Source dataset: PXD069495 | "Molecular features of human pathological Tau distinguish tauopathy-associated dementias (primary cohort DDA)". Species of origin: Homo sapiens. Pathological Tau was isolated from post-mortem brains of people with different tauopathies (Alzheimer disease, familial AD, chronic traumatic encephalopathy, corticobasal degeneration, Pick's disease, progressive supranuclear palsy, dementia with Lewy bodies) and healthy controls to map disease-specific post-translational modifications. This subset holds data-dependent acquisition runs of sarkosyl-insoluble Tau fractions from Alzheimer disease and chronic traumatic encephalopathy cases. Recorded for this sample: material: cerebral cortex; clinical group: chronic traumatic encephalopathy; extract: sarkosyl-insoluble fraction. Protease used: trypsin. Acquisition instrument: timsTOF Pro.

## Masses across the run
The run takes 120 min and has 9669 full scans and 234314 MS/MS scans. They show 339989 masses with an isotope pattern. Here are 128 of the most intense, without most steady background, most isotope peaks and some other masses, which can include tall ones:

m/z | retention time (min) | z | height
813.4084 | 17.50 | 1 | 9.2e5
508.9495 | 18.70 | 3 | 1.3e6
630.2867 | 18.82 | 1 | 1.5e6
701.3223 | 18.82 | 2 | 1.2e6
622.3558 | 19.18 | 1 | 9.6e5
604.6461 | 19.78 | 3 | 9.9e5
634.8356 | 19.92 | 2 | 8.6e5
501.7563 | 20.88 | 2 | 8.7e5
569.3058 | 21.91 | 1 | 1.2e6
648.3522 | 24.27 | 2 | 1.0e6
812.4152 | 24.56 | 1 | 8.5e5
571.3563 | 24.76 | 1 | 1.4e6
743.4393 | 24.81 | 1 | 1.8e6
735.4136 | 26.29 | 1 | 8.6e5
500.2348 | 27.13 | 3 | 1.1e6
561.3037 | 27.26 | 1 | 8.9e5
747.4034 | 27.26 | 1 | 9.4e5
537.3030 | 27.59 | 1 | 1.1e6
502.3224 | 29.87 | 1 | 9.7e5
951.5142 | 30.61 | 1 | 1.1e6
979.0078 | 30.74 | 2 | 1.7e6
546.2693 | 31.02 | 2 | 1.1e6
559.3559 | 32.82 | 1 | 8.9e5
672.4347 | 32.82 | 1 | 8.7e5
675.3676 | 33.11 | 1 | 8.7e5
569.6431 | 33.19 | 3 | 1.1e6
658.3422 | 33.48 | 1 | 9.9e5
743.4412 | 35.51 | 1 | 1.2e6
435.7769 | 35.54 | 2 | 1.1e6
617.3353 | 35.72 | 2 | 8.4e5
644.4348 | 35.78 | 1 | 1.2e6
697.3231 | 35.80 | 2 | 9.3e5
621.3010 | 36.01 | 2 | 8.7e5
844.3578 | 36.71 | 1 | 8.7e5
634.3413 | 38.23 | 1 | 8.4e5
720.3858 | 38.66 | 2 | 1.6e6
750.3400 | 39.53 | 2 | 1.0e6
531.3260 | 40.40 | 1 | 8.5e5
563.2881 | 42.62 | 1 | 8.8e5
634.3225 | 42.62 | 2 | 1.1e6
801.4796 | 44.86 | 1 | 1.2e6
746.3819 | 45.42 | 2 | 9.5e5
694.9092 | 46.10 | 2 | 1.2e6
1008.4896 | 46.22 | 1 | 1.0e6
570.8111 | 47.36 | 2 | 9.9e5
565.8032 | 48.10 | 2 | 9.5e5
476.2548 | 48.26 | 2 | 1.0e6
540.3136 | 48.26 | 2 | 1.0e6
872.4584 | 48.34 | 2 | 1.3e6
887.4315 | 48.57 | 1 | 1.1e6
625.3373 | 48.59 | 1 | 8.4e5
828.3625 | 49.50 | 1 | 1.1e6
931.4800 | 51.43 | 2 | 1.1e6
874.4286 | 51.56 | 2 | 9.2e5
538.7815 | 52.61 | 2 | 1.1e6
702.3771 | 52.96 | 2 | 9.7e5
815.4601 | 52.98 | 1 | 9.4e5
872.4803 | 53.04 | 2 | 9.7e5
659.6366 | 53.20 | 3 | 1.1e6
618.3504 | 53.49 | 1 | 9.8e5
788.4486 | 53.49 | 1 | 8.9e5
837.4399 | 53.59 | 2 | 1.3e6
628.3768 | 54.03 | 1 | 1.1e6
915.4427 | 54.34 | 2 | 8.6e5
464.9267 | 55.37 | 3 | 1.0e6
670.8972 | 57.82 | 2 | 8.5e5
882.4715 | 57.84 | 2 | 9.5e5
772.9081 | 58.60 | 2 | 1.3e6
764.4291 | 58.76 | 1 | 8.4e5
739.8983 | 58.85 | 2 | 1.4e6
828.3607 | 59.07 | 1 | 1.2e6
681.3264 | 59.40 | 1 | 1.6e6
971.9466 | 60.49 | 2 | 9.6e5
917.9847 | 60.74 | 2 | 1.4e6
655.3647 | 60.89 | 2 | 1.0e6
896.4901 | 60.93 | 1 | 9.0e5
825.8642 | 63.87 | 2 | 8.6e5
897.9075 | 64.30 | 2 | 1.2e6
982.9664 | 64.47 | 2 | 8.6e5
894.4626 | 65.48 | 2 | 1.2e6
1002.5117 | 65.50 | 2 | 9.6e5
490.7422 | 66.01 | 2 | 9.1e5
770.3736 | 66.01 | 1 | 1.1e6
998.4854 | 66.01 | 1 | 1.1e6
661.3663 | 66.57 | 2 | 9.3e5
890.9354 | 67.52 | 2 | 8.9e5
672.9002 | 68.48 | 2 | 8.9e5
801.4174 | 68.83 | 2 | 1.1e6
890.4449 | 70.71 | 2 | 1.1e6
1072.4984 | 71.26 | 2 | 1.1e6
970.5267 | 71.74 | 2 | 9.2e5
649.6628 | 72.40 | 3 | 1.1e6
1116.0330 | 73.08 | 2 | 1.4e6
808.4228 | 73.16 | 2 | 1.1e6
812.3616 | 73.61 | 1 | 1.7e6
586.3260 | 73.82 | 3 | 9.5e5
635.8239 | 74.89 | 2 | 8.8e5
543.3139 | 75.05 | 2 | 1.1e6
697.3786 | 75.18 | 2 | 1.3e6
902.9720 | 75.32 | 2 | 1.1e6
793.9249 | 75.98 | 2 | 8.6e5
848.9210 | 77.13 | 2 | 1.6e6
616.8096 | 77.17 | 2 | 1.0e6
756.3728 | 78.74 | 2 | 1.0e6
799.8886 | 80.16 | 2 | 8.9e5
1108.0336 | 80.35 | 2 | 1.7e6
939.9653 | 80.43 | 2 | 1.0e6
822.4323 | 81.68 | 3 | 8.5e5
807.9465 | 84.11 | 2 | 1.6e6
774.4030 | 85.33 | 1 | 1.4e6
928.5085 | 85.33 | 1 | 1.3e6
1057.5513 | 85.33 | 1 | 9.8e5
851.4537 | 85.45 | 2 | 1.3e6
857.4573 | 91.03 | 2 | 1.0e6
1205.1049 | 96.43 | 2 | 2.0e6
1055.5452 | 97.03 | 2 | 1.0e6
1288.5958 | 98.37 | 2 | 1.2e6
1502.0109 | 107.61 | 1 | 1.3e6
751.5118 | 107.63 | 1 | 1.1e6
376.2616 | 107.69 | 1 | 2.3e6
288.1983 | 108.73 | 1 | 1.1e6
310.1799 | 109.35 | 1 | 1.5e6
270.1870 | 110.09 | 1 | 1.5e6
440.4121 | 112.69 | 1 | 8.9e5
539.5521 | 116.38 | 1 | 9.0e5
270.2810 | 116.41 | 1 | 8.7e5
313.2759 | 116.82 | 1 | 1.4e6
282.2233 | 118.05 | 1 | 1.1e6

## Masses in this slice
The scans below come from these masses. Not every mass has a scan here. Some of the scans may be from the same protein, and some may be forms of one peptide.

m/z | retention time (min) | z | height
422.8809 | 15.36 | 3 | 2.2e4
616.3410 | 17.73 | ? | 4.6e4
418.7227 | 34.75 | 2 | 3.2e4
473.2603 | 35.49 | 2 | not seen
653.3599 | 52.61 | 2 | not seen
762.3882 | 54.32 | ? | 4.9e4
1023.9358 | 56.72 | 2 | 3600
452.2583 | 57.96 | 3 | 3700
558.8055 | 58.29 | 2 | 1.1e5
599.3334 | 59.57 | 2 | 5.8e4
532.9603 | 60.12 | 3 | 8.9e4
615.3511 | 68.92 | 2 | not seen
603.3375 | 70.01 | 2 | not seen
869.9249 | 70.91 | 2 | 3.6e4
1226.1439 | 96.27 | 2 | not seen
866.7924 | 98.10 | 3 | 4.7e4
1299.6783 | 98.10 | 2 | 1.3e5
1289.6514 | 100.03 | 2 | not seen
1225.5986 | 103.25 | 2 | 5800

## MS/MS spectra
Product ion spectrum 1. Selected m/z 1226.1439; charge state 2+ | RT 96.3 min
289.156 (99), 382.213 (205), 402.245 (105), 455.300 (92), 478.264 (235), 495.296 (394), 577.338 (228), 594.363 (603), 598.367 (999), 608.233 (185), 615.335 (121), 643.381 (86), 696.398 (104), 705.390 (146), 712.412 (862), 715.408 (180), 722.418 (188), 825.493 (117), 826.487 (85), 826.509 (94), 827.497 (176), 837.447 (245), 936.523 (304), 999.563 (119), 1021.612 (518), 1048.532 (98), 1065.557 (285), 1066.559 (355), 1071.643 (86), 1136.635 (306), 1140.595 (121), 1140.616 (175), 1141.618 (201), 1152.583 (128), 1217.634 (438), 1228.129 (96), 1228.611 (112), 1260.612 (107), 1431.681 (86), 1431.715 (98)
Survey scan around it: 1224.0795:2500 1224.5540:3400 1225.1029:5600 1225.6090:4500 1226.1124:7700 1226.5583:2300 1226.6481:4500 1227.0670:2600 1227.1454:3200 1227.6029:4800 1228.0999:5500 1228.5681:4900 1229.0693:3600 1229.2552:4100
Annotation:
y2 +NR: 289.16
y3 +L: 402.25
y5 +PV: 598.37
y6 +N: 712.41
y7 +L: 825.49
y9 +PV: 1021.61
y10 +D: 1136.64
y20^2+: 1140.62
b4: 382.21
b5 +L: 495.30
b6 +V: 594.36
b7 +Q: 722.42
b8 +D: 837.45
b9 +V: 936.52
b10 +E: 1065.56
b11 +S: 1152.58
b5-17: 478.26
b6-17: 577.34
b7-17: 705.39
b10-17: 1048.53
p-17^2+: 1217.63
b10 13C: 1066.56
Peptide candidates:
1) GNPLLVQDVESYDPVLNPVLNR - 99%
Protein: Cytoplasmic dynein 1 heavy chain 1 (DYNC1H1, Q14204)

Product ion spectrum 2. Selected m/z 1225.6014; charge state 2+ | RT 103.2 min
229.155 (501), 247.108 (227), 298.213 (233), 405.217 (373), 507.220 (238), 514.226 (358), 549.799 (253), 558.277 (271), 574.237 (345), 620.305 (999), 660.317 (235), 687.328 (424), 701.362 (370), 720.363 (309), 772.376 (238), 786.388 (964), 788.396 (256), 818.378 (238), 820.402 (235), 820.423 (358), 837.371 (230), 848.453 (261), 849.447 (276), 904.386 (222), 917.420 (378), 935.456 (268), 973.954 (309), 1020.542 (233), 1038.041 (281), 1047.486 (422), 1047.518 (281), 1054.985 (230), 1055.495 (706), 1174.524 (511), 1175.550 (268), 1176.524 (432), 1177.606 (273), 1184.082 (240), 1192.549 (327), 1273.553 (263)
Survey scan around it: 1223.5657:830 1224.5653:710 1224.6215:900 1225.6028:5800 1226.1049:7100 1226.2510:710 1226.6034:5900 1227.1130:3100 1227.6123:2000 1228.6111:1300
Annotation:
y2 +PL: 229.16
y7: 848.45
y10 +ETV: 1177.61
b5: 574.24
b6 +I: 687.33
b7 +V: 786.39
b8 +M: 917.42
b10 +QE: 1174.52
internal QYL: 405.22
internal SQQY: 507.22
Peptide candidates:
1) VEETDIVMQEVETVSQQYLPL - 90%
Protein: Cytoplasmic dynein 1 heavy chain 1 (DYNC1H1, Q14204)

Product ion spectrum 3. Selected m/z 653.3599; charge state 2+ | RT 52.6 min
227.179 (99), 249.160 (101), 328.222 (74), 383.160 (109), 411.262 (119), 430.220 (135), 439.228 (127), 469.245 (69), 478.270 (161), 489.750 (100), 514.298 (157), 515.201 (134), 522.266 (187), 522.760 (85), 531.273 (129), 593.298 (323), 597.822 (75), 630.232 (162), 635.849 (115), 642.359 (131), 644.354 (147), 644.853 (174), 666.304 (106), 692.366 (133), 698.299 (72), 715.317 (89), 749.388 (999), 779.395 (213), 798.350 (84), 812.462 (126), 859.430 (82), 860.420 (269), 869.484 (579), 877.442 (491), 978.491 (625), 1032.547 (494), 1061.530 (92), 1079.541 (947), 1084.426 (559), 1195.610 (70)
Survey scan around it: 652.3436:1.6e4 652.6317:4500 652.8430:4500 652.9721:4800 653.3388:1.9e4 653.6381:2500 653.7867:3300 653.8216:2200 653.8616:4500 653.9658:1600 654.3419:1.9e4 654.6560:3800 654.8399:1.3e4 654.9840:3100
Annotation:
y4: 478.27
y5 +D: 593.30
y6 +V: 692.37
y7 +G: 749.39
y8 +Q: 877.44
y8^2+: 439.23
y9 +T: 978.49
y9^2+: 489.75
y10 +T: 1079.54
b2 +LL: 227.18
b3 +T: 328.22
y8-18: 859.43
y8-17: 860.42
y8-18^2+: 430.22
y10-18: 1061.53
y10-18^2+: 531.27
b4-18: 411.26
p-18^2+: 644.35
p-18^2+ 13C: 644.85
Peptide candidates:
1) LLTTQGVDMISK - 99%
Protein: Cytoplasmic dynein 1 heavy chain 1 (DYNC1H1, Q14204)

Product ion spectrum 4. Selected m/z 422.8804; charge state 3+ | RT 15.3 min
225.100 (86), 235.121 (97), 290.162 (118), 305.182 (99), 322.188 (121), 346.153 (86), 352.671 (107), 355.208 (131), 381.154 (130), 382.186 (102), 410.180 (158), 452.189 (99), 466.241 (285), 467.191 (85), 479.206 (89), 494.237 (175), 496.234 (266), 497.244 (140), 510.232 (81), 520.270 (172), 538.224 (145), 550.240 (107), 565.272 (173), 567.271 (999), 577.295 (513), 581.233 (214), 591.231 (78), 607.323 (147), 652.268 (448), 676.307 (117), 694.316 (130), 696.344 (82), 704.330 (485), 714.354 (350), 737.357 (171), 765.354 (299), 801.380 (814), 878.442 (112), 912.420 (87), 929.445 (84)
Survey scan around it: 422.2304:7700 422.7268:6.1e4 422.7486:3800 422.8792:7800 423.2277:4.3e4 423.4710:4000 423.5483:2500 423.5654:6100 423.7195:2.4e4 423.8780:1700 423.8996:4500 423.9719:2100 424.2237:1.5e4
Annotation:
y2 +FR: 322.19
y3 +C[+71.0371]: 496.23
y4 +A: 567.27
y5 +H: 704.33
y5^2+: 352.67
y6 +P: 801.38
y7 +Q: 929.45
b2 +HS: 225.10
b4 +LQ: 466.24
y3-17: 479.21
y4-17: 550.24
y7-17: 912.42
internal PH: 235.12
Peptide candidates:
1) HSLQPHAC[+71.0371]FR - 99%
Protein: Cytoplasmic dynein 1 heavy chain 1 (DYNC1H1, Q14204)

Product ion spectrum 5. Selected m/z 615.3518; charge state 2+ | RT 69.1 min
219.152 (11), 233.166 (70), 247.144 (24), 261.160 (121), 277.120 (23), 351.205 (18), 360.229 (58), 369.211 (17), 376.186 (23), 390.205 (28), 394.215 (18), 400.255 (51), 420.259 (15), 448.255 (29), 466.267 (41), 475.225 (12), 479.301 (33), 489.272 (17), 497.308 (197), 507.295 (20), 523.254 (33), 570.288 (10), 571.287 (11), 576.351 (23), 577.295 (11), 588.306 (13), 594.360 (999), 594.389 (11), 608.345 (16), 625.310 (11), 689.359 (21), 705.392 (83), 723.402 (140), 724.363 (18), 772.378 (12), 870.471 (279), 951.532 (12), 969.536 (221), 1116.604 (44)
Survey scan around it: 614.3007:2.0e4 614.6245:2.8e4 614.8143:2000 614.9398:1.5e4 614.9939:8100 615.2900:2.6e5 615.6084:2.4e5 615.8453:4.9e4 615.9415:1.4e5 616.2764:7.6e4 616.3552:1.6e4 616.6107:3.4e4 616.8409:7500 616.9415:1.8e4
Annotation:
y4: 400.26
y5 +P: 497.31
y6 +P: 594.36
y7 +E: 723.40
y8 +F: 870.47
y9 +V: 969.54
y10 +F: 1116.60
b2 +IF: 261.16
b3 +V: 360.23
b4 +F: 507.30
y7-18: 705.39
y9-18: 951.53
a2: 233.17
a4: 479.30
internal FV: 247.14
internal FE: 277.12
internal PPGV: 351.21
internal VFE: 376.19
internal FVF: 394.22
internal PPPGV: 448.26
internal FVFE: 523.25
Peptide candidates:
1) IFVFEPPPGVK - 99%
Protein: Cytoplasmic dynein 1 heavy chain 1 (DYNC1H1, Q14204)

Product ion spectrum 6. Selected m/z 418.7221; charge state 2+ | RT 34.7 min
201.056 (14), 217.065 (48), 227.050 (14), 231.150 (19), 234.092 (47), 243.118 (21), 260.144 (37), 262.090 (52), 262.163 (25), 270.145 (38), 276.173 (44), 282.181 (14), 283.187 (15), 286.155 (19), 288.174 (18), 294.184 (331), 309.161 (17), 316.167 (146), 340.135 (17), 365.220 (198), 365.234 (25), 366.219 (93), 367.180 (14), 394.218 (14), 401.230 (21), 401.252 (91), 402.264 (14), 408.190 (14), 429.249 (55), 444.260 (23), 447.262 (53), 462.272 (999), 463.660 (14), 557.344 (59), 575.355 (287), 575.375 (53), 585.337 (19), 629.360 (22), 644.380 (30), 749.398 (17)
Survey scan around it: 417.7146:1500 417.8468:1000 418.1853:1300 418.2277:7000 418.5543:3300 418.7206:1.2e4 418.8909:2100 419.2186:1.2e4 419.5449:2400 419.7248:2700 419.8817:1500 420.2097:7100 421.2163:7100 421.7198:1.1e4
Annotation:
y2 +FK: 294.18
y3 +A: 365.22
y4 +P: 462.27
y5 +L: 575.36
y6 +C[+71.0371]: 749.40
b2 +SC[+71.0371]: 262.09
y2-18: 276.17
y4-18: 444.26
a2: 234.09
internal LPA: 282.18
internal PAF: 316.17
internal LPAF: 429.25
Peptide candidates:
1) SC[+71.0371]LPAFK - 99%
Protein: Cytoplasmic dynein 1 heavy chain 1 (DYNC1H1, Q14204)

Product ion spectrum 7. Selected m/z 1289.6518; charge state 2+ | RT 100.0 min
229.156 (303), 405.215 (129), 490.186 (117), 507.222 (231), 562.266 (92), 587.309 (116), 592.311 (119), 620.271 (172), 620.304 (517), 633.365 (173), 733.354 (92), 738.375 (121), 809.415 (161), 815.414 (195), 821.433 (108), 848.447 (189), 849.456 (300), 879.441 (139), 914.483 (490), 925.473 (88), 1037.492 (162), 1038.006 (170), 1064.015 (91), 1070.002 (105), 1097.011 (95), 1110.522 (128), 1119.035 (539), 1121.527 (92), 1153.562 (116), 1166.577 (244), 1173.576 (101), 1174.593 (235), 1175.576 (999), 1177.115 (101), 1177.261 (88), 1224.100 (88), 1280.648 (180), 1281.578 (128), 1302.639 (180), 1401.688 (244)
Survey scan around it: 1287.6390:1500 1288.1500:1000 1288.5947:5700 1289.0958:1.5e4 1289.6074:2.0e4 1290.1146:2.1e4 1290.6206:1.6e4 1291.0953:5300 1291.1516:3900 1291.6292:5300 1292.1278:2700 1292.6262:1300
Compared with scan 2, the neutral mass is about 128.10 Da heavier. The peaks in common include that scan's y2 and y7. Moved by the same mass: that scan's b6 to 815.41 (b7 here), b7 to 914.48 (b8 here), b10 to 1302.64 (b11 here).
Annotation:
y2 +PL: 229.16
y5 +QYL: 633.37
y7 +SQ: 848.45
b5: 587.31
b7 +DI: 815.41
b8 +V: 914.48
b10 +MQ: 1173.58
b11 +E: 1302.64
b12 +V: 1401.69
b18^2+: 1037.49
b19^2+ +Y: 1119.04
b20^2+ +L: 1175.58
b21^2+ +P: 1224.10
b19-17^2+: 1110.52
b20-18^2+: 1166.58
p-18^2+: 1280.65
internal QYL: 405.22
internal SQQY: 507.22
Peptide candidates:
1) KVEETDIVMQEVETVSQQYLPL - 99%
Protein: Cytoplasmic dynein 1 heavy chain 1 (DYNC1H1, Q14204)

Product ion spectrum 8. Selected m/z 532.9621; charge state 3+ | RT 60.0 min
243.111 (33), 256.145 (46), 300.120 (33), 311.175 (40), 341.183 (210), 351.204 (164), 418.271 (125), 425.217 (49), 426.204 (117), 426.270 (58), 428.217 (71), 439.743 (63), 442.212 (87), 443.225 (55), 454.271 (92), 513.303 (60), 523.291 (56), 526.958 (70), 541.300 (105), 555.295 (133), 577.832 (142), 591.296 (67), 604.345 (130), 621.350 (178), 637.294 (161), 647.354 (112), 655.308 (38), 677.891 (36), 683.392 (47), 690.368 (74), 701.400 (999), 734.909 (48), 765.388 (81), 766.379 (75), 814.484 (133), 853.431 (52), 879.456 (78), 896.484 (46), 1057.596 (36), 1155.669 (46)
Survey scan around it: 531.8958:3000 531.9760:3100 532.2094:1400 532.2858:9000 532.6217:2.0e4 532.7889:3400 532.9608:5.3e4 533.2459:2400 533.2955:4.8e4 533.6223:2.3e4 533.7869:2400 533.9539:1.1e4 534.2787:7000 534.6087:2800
Annotation:
y4: 418.27
y5 +W: 604.35
y6 +P: 701.40
y6^2+: 351.20
y7 +I: 814.48
y9 +DK: 1057.60
y10^2+ +P: 577.83
y11^2+ +S: 621.35
y12^2+ +I: 677.89
y13^2+ +N: 734.91
b2 +QN: 243.11
b4 +IS: 443.23
b6 +PD: 655.31
b8 +KI: 896.48
y6-18: 683.39
b4-18: 425.22
b4-17: 426.20
b6-18: 637.29
b7-18: 765.39
b7-17: 766.38
b8-17: 879.46
b8-18^2+: 439.74
p-18^3+: 526.96
internal SPD: 300.12
internal PDK: 341.18
internal SPDK: 428.22
internal PWSA: 442.21
internal PWSAL: 555.30
Peptide candidates:
1) QNISPDKIPWSALK - 99%
Protein: Cytoplasmic dynein 1 heavy chain 1 (DYNC1H1, Q14204)

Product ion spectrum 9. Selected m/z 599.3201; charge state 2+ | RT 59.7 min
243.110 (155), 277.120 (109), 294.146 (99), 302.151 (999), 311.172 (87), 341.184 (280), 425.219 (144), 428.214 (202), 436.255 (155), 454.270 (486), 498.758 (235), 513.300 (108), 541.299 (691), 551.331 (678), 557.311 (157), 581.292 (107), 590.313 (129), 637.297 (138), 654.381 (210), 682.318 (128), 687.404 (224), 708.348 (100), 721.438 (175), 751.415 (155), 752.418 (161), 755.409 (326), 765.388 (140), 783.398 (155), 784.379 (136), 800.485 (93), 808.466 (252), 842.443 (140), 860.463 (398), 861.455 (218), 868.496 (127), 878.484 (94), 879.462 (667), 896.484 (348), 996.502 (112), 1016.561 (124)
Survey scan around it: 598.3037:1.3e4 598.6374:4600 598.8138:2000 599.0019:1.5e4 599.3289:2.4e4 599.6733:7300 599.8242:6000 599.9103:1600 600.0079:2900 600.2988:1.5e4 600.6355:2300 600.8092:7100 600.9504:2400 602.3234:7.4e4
Annotation:
y2 +PW: 302.15
y6: 755.41
y7 +S: 842.44
b2 +QN: 243.11
b7: 783.40
b8 +I: 896.48
b4-18: 425.22
b6-18: 637.30
b7-18: 765.39
b8-17: 879.46
a8: 868.50
p-18^2+: 590.31
internal PDK: 341.18
internal SPDK: 428.21
internal PDKI: 454.27
Peptide candidates:
1) QNISPDKIPW - 99%
Protein: Cytoplasmic dynein 1 heavy chain 1 (DYNC1H1, Q14204)

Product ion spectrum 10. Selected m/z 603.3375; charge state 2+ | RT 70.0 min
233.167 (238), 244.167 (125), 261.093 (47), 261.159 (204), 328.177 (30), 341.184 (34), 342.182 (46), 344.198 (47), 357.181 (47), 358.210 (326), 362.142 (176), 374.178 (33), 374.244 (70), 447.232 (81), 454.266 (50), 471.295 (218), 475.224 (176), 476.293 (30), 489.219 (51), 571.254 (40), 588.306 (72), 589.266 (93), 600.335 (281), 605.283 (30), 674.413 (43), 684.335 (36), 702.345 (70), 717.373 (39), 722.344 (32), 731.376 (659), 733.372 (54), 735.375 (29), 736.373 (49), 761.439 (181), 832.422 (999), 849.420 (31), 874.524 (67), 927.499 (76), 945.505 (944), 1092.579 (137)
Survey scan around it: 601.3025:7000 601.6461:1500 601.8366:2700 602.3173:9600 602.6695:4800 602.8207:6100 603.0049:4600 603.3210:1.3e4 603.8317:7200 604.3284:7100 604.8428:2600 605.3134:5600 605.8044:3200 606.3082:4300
Annotation:
y2 +PK: 244.17
y3 +N: 358.21
y4 +I: 471.30
y5 +E: 600.34
y6 +M: 731.38
y7 +T: 832.42
y8 +L: 945.51
y9 +F: 1092.58
b2 +LF: 261.16
b3 +L: 374.24
b6 +TME: 735.38
y3-17: 341.18
y4-17: 454.27
y6-18^2+: 357.18
y8-18: 927.50
b6-18: 717.37
a2: 233.17
internal LTME: 475.22
Peptide candidates:
1) LFLTMEINPK - 99%
Protein: Cytoplasmic dynein 1 heavy chain 1 (DYNC1H1, Q14204)

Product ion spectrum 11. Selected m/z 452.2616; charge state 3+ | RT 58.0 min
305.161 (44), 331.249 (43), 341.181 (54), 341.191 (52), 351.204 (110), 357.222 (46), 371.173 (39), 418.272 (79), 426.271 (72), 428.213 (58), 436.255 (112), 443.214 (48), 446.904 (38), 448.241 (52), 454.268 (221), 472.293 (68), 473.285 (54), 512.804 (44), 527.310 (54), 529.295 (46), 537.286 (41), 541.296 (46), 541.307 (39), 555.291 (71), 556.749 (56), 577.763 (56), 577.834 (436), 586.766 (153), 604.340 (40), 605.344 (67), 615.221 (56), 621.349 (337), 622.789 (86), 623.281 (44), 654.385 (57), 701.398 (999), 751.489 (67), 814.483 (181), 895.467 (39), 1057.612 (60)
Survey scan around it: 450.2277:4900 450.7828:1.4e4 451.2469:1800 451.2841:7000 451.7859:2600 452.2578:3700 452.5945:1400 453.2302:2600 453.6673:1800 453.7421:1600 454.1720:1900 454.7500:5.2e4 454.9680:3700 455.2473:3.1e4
Compared with scan 8, this peptide measures about 242.10 Da lighter. Shared peaks include scan 8's y4, y5, y6, y6^2+, y7, y9, y10^2+ and y11^2+. Moved by the same mass: scan 8's b8 to 654.39 (b6 here).
Annotation:
y4: 418.27
y5 +W: 604.34
y6 +P: 701.40
y6^2+: 351.20
y7 +I: 814.48
y9 +DK: 1057.61
y10^2+ +P: 577.83
y11^2+ +S: 621.35
b5: 541.30
b6 +I: 654.39
internal PDK: 341.18
internal PWS: 371.17
internal SPDK: 428.21
internal PDKI: 454.27
internal PWSAL: 555.29
Peptide candidates:
1) ISPDKIPWSALK - 99%
Protein: Cytoplasmic dynein 1 heavy chain 1 (DYNC1H1, Q14204)

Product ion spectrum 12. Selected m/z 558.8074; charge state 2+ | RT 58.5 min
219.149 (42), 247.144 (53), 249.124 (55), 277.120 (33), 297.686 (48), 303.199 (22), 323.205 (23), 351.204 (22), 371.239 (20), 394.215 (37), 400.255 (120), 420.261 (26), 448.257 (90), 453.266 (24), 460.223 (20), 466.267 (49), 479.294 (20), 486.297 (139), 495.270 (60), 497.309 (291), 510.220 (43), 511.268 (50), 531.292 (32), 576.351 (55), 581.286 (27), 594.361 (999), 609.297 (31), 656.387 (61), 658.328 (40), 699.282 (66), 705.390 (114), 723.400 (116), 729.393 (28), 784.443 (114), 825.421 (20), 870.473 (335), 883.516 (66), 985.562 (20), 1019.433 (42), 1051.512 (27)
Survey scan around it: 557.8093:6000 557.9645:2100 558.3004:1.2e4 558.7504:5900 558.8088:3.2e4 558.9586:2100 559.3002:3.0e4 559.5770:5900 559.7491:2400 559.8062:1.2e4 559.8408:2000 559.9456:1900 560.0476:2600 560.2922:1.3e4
Compared with scan 5, this peptide measures about 113.09 Da lighter. Recurring here: that scan's y4, y5, y6, y7 and y8. Moved by the same mass: that scan's b3 to 247.14 (b2 here), b4 to 394.22 (b3 here).
Annotation:
y3 +GVK: 303.20
y4 +P: 400.26
y5 +P: 497.31
y6 +P: 594.36
y6^2+: 297.69
y7 +E: 723.40
y8 +F: 870.47
b2 +FV: 247.14
b3 +F: 394.22
y7-18: 705.39
a2: 219.15
internal FE-28: 249.12
internal FE: 277.12
internal PPGV: 351.20
internal PPPGV: 448.26
Peptide candidates:
1) FVFEPPPGVK - 99%
Protein: Cytoplasmic dynein 1 heavy chain 1 (DYNC1H1, Q14204)

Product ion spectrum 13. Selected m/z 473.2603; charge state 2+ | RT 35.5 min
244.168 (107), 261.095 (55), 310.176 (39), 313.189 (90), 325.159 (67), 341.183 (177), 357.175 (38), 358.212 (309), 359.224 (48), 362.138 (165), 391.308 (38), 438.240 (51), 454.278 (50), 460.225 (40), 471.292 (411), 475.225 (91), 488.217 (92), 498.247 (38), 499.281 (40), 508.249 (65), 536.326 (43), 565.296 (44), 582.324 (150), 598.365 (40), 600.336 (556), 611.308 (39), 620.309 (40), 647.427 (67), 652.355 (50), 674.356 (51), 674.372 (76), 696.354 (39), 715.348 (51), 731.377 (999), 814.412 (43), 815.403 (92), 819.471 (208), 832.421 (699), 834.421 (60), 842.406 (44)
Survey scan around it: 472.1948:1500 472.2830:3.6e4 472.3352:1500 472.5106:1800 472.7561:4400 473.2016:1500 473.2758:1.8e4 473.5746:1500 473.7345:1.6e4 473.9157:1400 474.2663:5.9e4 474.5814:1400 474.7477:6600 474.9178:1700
Against scan 10, this peptide measures about 260.15 Da lighter. Recurring here: that scan's y2, y3, y4, y5, y6 and y7. Shifted by that mass: that scan's b6 to 475.23 (b4 here).
Annotation:
y2 +PK: 244.17
y3 +N: 358.21
y4 +I: 471.29
y5 +E: 600.34
y6 +M: 731.38
y7 +T: 832.42
b4: 475.23
y3-17: 341.18
y5-18: 582.32
y7-18: 814.41
y7-17: 815.40
internal EIN: 357.18
internal TME: 362.14
internal MEIN: 488.22
Peptide candidates:
1) LTMEINPK - 99%
Protein: Cytoplasmic dynein 1 heavy chain 1 (DYNC1H1, Q14204)

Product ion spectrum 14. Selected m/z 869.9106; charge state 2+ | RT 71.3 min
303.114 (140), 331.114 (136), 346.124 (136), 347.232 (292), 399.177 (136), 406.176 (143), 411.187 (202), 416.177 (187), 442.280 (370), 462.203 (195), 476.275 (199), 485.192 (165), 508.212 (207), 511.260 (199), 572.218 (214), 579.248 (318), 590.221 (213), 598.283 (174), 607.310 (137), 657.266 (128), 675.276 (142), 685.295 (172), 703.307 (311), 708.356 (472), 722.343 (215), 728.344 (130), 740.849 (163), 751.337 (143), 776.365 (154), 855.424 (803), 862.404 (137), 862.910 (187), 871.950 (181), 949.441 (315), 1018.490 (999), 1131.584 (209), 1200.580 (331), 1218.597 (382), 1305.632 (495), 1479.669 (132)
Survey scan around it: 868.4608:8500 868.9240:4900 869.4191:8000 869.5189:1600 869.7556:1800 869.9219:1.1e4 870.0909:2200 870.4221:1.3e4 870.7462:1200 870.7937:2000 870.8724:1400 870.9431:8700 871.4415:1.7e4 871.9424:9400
Annotation:
y3 +SLK: 347.23
y4 +E: 476.28
y5 +M: 607.31
y6 +T: 708.36
y7 +F: 855.42
y8 +Y: 1018.49
y9 +I: 1131.58
y10 +S: 1218.60
y11 +S: 1305.63
y12 +C[+71.0371]: 1479.67
y10-18: 1200.58
b6-18: 590.22
b7-18: 703.31
internal C[+71.0371]SSI: 462.20
Peptide candidates:
1) STAC[+71.0371]SSIYFTMESLK - 99%
Protein: Cytoplasmic dynein 1 heavy chain 1 (DYNC1H1, Q14204)

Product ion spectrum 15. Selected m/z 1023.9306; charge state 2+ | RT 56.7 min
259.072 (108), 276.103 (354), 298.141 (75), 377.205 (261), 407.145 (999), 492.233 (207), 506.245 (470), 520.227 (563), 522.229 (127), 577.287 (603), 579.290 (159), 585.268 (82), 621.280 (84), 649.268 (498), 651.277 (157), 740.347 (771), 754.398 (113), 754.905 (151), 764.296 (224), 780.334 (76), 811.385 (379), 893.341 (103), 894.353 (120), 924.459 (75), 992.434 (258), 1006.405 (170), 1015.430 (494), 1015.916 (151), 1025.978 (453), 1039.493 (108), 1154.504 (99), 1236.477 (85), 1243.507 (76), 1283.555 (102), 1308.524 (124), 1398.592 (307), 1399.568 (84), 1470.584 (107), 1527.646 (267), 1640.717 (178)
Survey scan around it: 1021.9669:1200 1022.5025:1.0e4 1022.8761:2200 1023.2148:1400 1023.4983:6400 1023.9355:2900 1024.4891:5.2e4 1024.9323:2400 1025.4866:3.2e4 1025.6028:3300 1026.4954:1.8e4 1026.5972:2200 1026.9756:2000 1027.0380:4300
Annotation:
y3 +TEK: 377.21
y4 +E: 506.25
y5 +A: 577.29
y6 +Y: 740.35
y7 +A: 811.39
y8 +L: 924.46
y9 +D: 1039.49
y11 +ED: 1283.56
y12 +D: 1398.59
y13 +E: 1527.65
y14 +L: 1640.72
b2 +M[+15.9949]Q: 276.10
b3 +M: 407.15
b4 +L: 520.23
b5 +E: 649.27
b6 +D: 764.30
b7 +E: 893.34
b10 +DDL: 1236.48
b12 +AY: 1470.58
b2-17: 259.07
b5-64: 585.27
a4: 492.23
p-17^2+: 1015.43
Peptide candidates:
1) M[+15.9949]QMLEDEDDLAYAETEK - 99%
Protein: Cytoplasmic dynein 1 heavy chain 1 (DYNC1H1, Q14204)

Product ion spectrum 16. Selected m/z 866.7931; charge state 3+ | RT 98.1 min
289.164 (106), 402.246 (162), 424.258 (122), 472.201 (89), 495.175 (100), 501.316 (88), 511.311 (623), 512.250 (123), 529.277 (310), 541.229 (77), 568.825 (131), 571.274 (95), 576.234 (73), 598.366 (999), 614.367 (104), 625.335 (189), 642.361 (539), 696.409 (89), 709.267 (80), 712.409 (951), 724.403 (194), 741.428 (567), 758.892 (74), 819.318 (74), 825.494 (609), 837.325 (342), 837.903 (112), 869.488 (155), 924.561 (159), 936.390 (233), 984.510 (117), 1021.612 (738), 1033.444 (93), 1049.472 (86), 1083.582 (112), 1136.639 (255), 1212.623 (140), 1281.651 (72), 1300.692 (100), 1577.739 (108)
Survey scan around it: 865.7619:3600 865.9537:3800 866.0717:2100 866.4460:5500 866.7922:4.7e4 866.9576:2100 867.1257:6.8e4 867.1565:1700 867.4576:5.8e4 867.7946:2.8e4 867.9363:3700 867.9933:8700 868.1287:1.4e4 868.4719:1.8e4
Against scan 1, this peptide measures about 147.08 Da heavier. The peaks in common include scan 1's y2, y3, y5, y6, y7, y9 and y10. Moved by the same mass: that scan's b7 to 869.49 (b8 here), b8 to 984.51 (b9 here), b10 to 1212.62 (b11 here).
Annotation:
y2 +NR: 289.16
y3 +L: 402.25
y4 +V: 501.32
y5 +P: 598.37
y6 +N: 712.41
y7 +L: 825.49
y8 +V: 924.56
y9 +P: 1021.61
y9^2+: 511.31
y10 +D: 1136.64
y10^2+: 568.83
b5: 529.28
b6 +L: 642.36
b7 +V: 741.43
b8 +Q: 869.49
b9 +D: 984.51
b10 +V: 1083.58
b11 +E: 1212.62
b14 +SYD: 1577.74
b5-17: 512.25
b6-17: 625.34
b7-17: 724.40
b12-18: 1281.65
a6: 614.37
internal PVLN: 424.26
internal QDVE: 472.20
Peptide candidates:
1) FGNPLLVQDVESYDPVLNPVLNR - 99%
Protein: Cytoplasmic dynein 1 heavy chain 1 (DYNC1H1, Q14204)

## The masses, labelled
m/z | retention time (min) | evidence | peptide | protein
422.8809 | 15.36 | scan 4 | HSLQPHAC[+71.0371]FR | DYNC1H1
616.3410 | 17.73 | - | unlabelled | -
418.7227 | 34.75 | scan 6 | SC[+71.0371]LPAFK | DYNC1H1
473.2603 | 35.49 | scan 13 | LTMEINPK | DYNC1H1
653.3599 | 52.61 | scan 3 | LLTTQGVDMISK | DYNC1H1
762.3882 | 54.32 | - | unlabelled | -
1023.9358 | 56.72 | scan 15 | M[+15.9949]QMLEDEDDLAYAETEK | DYNC1H1
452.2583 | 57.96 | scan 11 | ISPDKIPWSALK | DYNC1H1
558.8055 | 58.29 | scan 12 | FVFEPPPGVK | DYNC1H1
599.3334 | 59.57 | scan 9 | QNISPDKIPW | DYNC1H1
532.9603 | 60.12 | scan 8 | QNISPDKIPWSALK | DYNC1H1
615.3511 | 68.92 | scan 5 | IFVFEPPPGVK | DYNC1H1
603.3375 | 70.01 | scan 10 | LFLTMEINPK | DYNC1H1
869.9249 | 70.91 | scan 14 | STAC[+71.0371]SSIYFTMESLK | DYNC1H1
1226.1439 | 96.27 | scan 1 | GNPLLVQDVESYDPVLNPVLNR | DYNC1H1
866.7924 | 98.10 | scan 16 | FGNPLLVQDVESYDPVLNPVLNR | DYNC1H1
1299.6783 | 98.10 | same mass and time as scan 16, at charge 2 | FGNPLLVQDVESYDPVLNPVLNR | DYNC1H1
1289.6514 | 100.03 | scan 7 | KVEETDIVMQEVETVSQQYLPL | DYNC1H1
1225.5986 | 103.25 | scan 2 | VEETDIVMQEVETVSQQYLPL | DYNC1H1

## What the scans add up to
- Scans 1, 2, 3, 4, 5, 6, 7, 8, 9, 10, 11, 12, 13, 14, 15 and 16: 16 peptides of Cytoplasmic dynein 1 heavy chain 1 (DYNC1H1, Q14204). These scans cover residues 3629-3651, 3783-3819, 3939-3945, 4114-4133, 4144-4154, 4231-4244, 4331-4342 and 4346-4362 of its 4646 residues.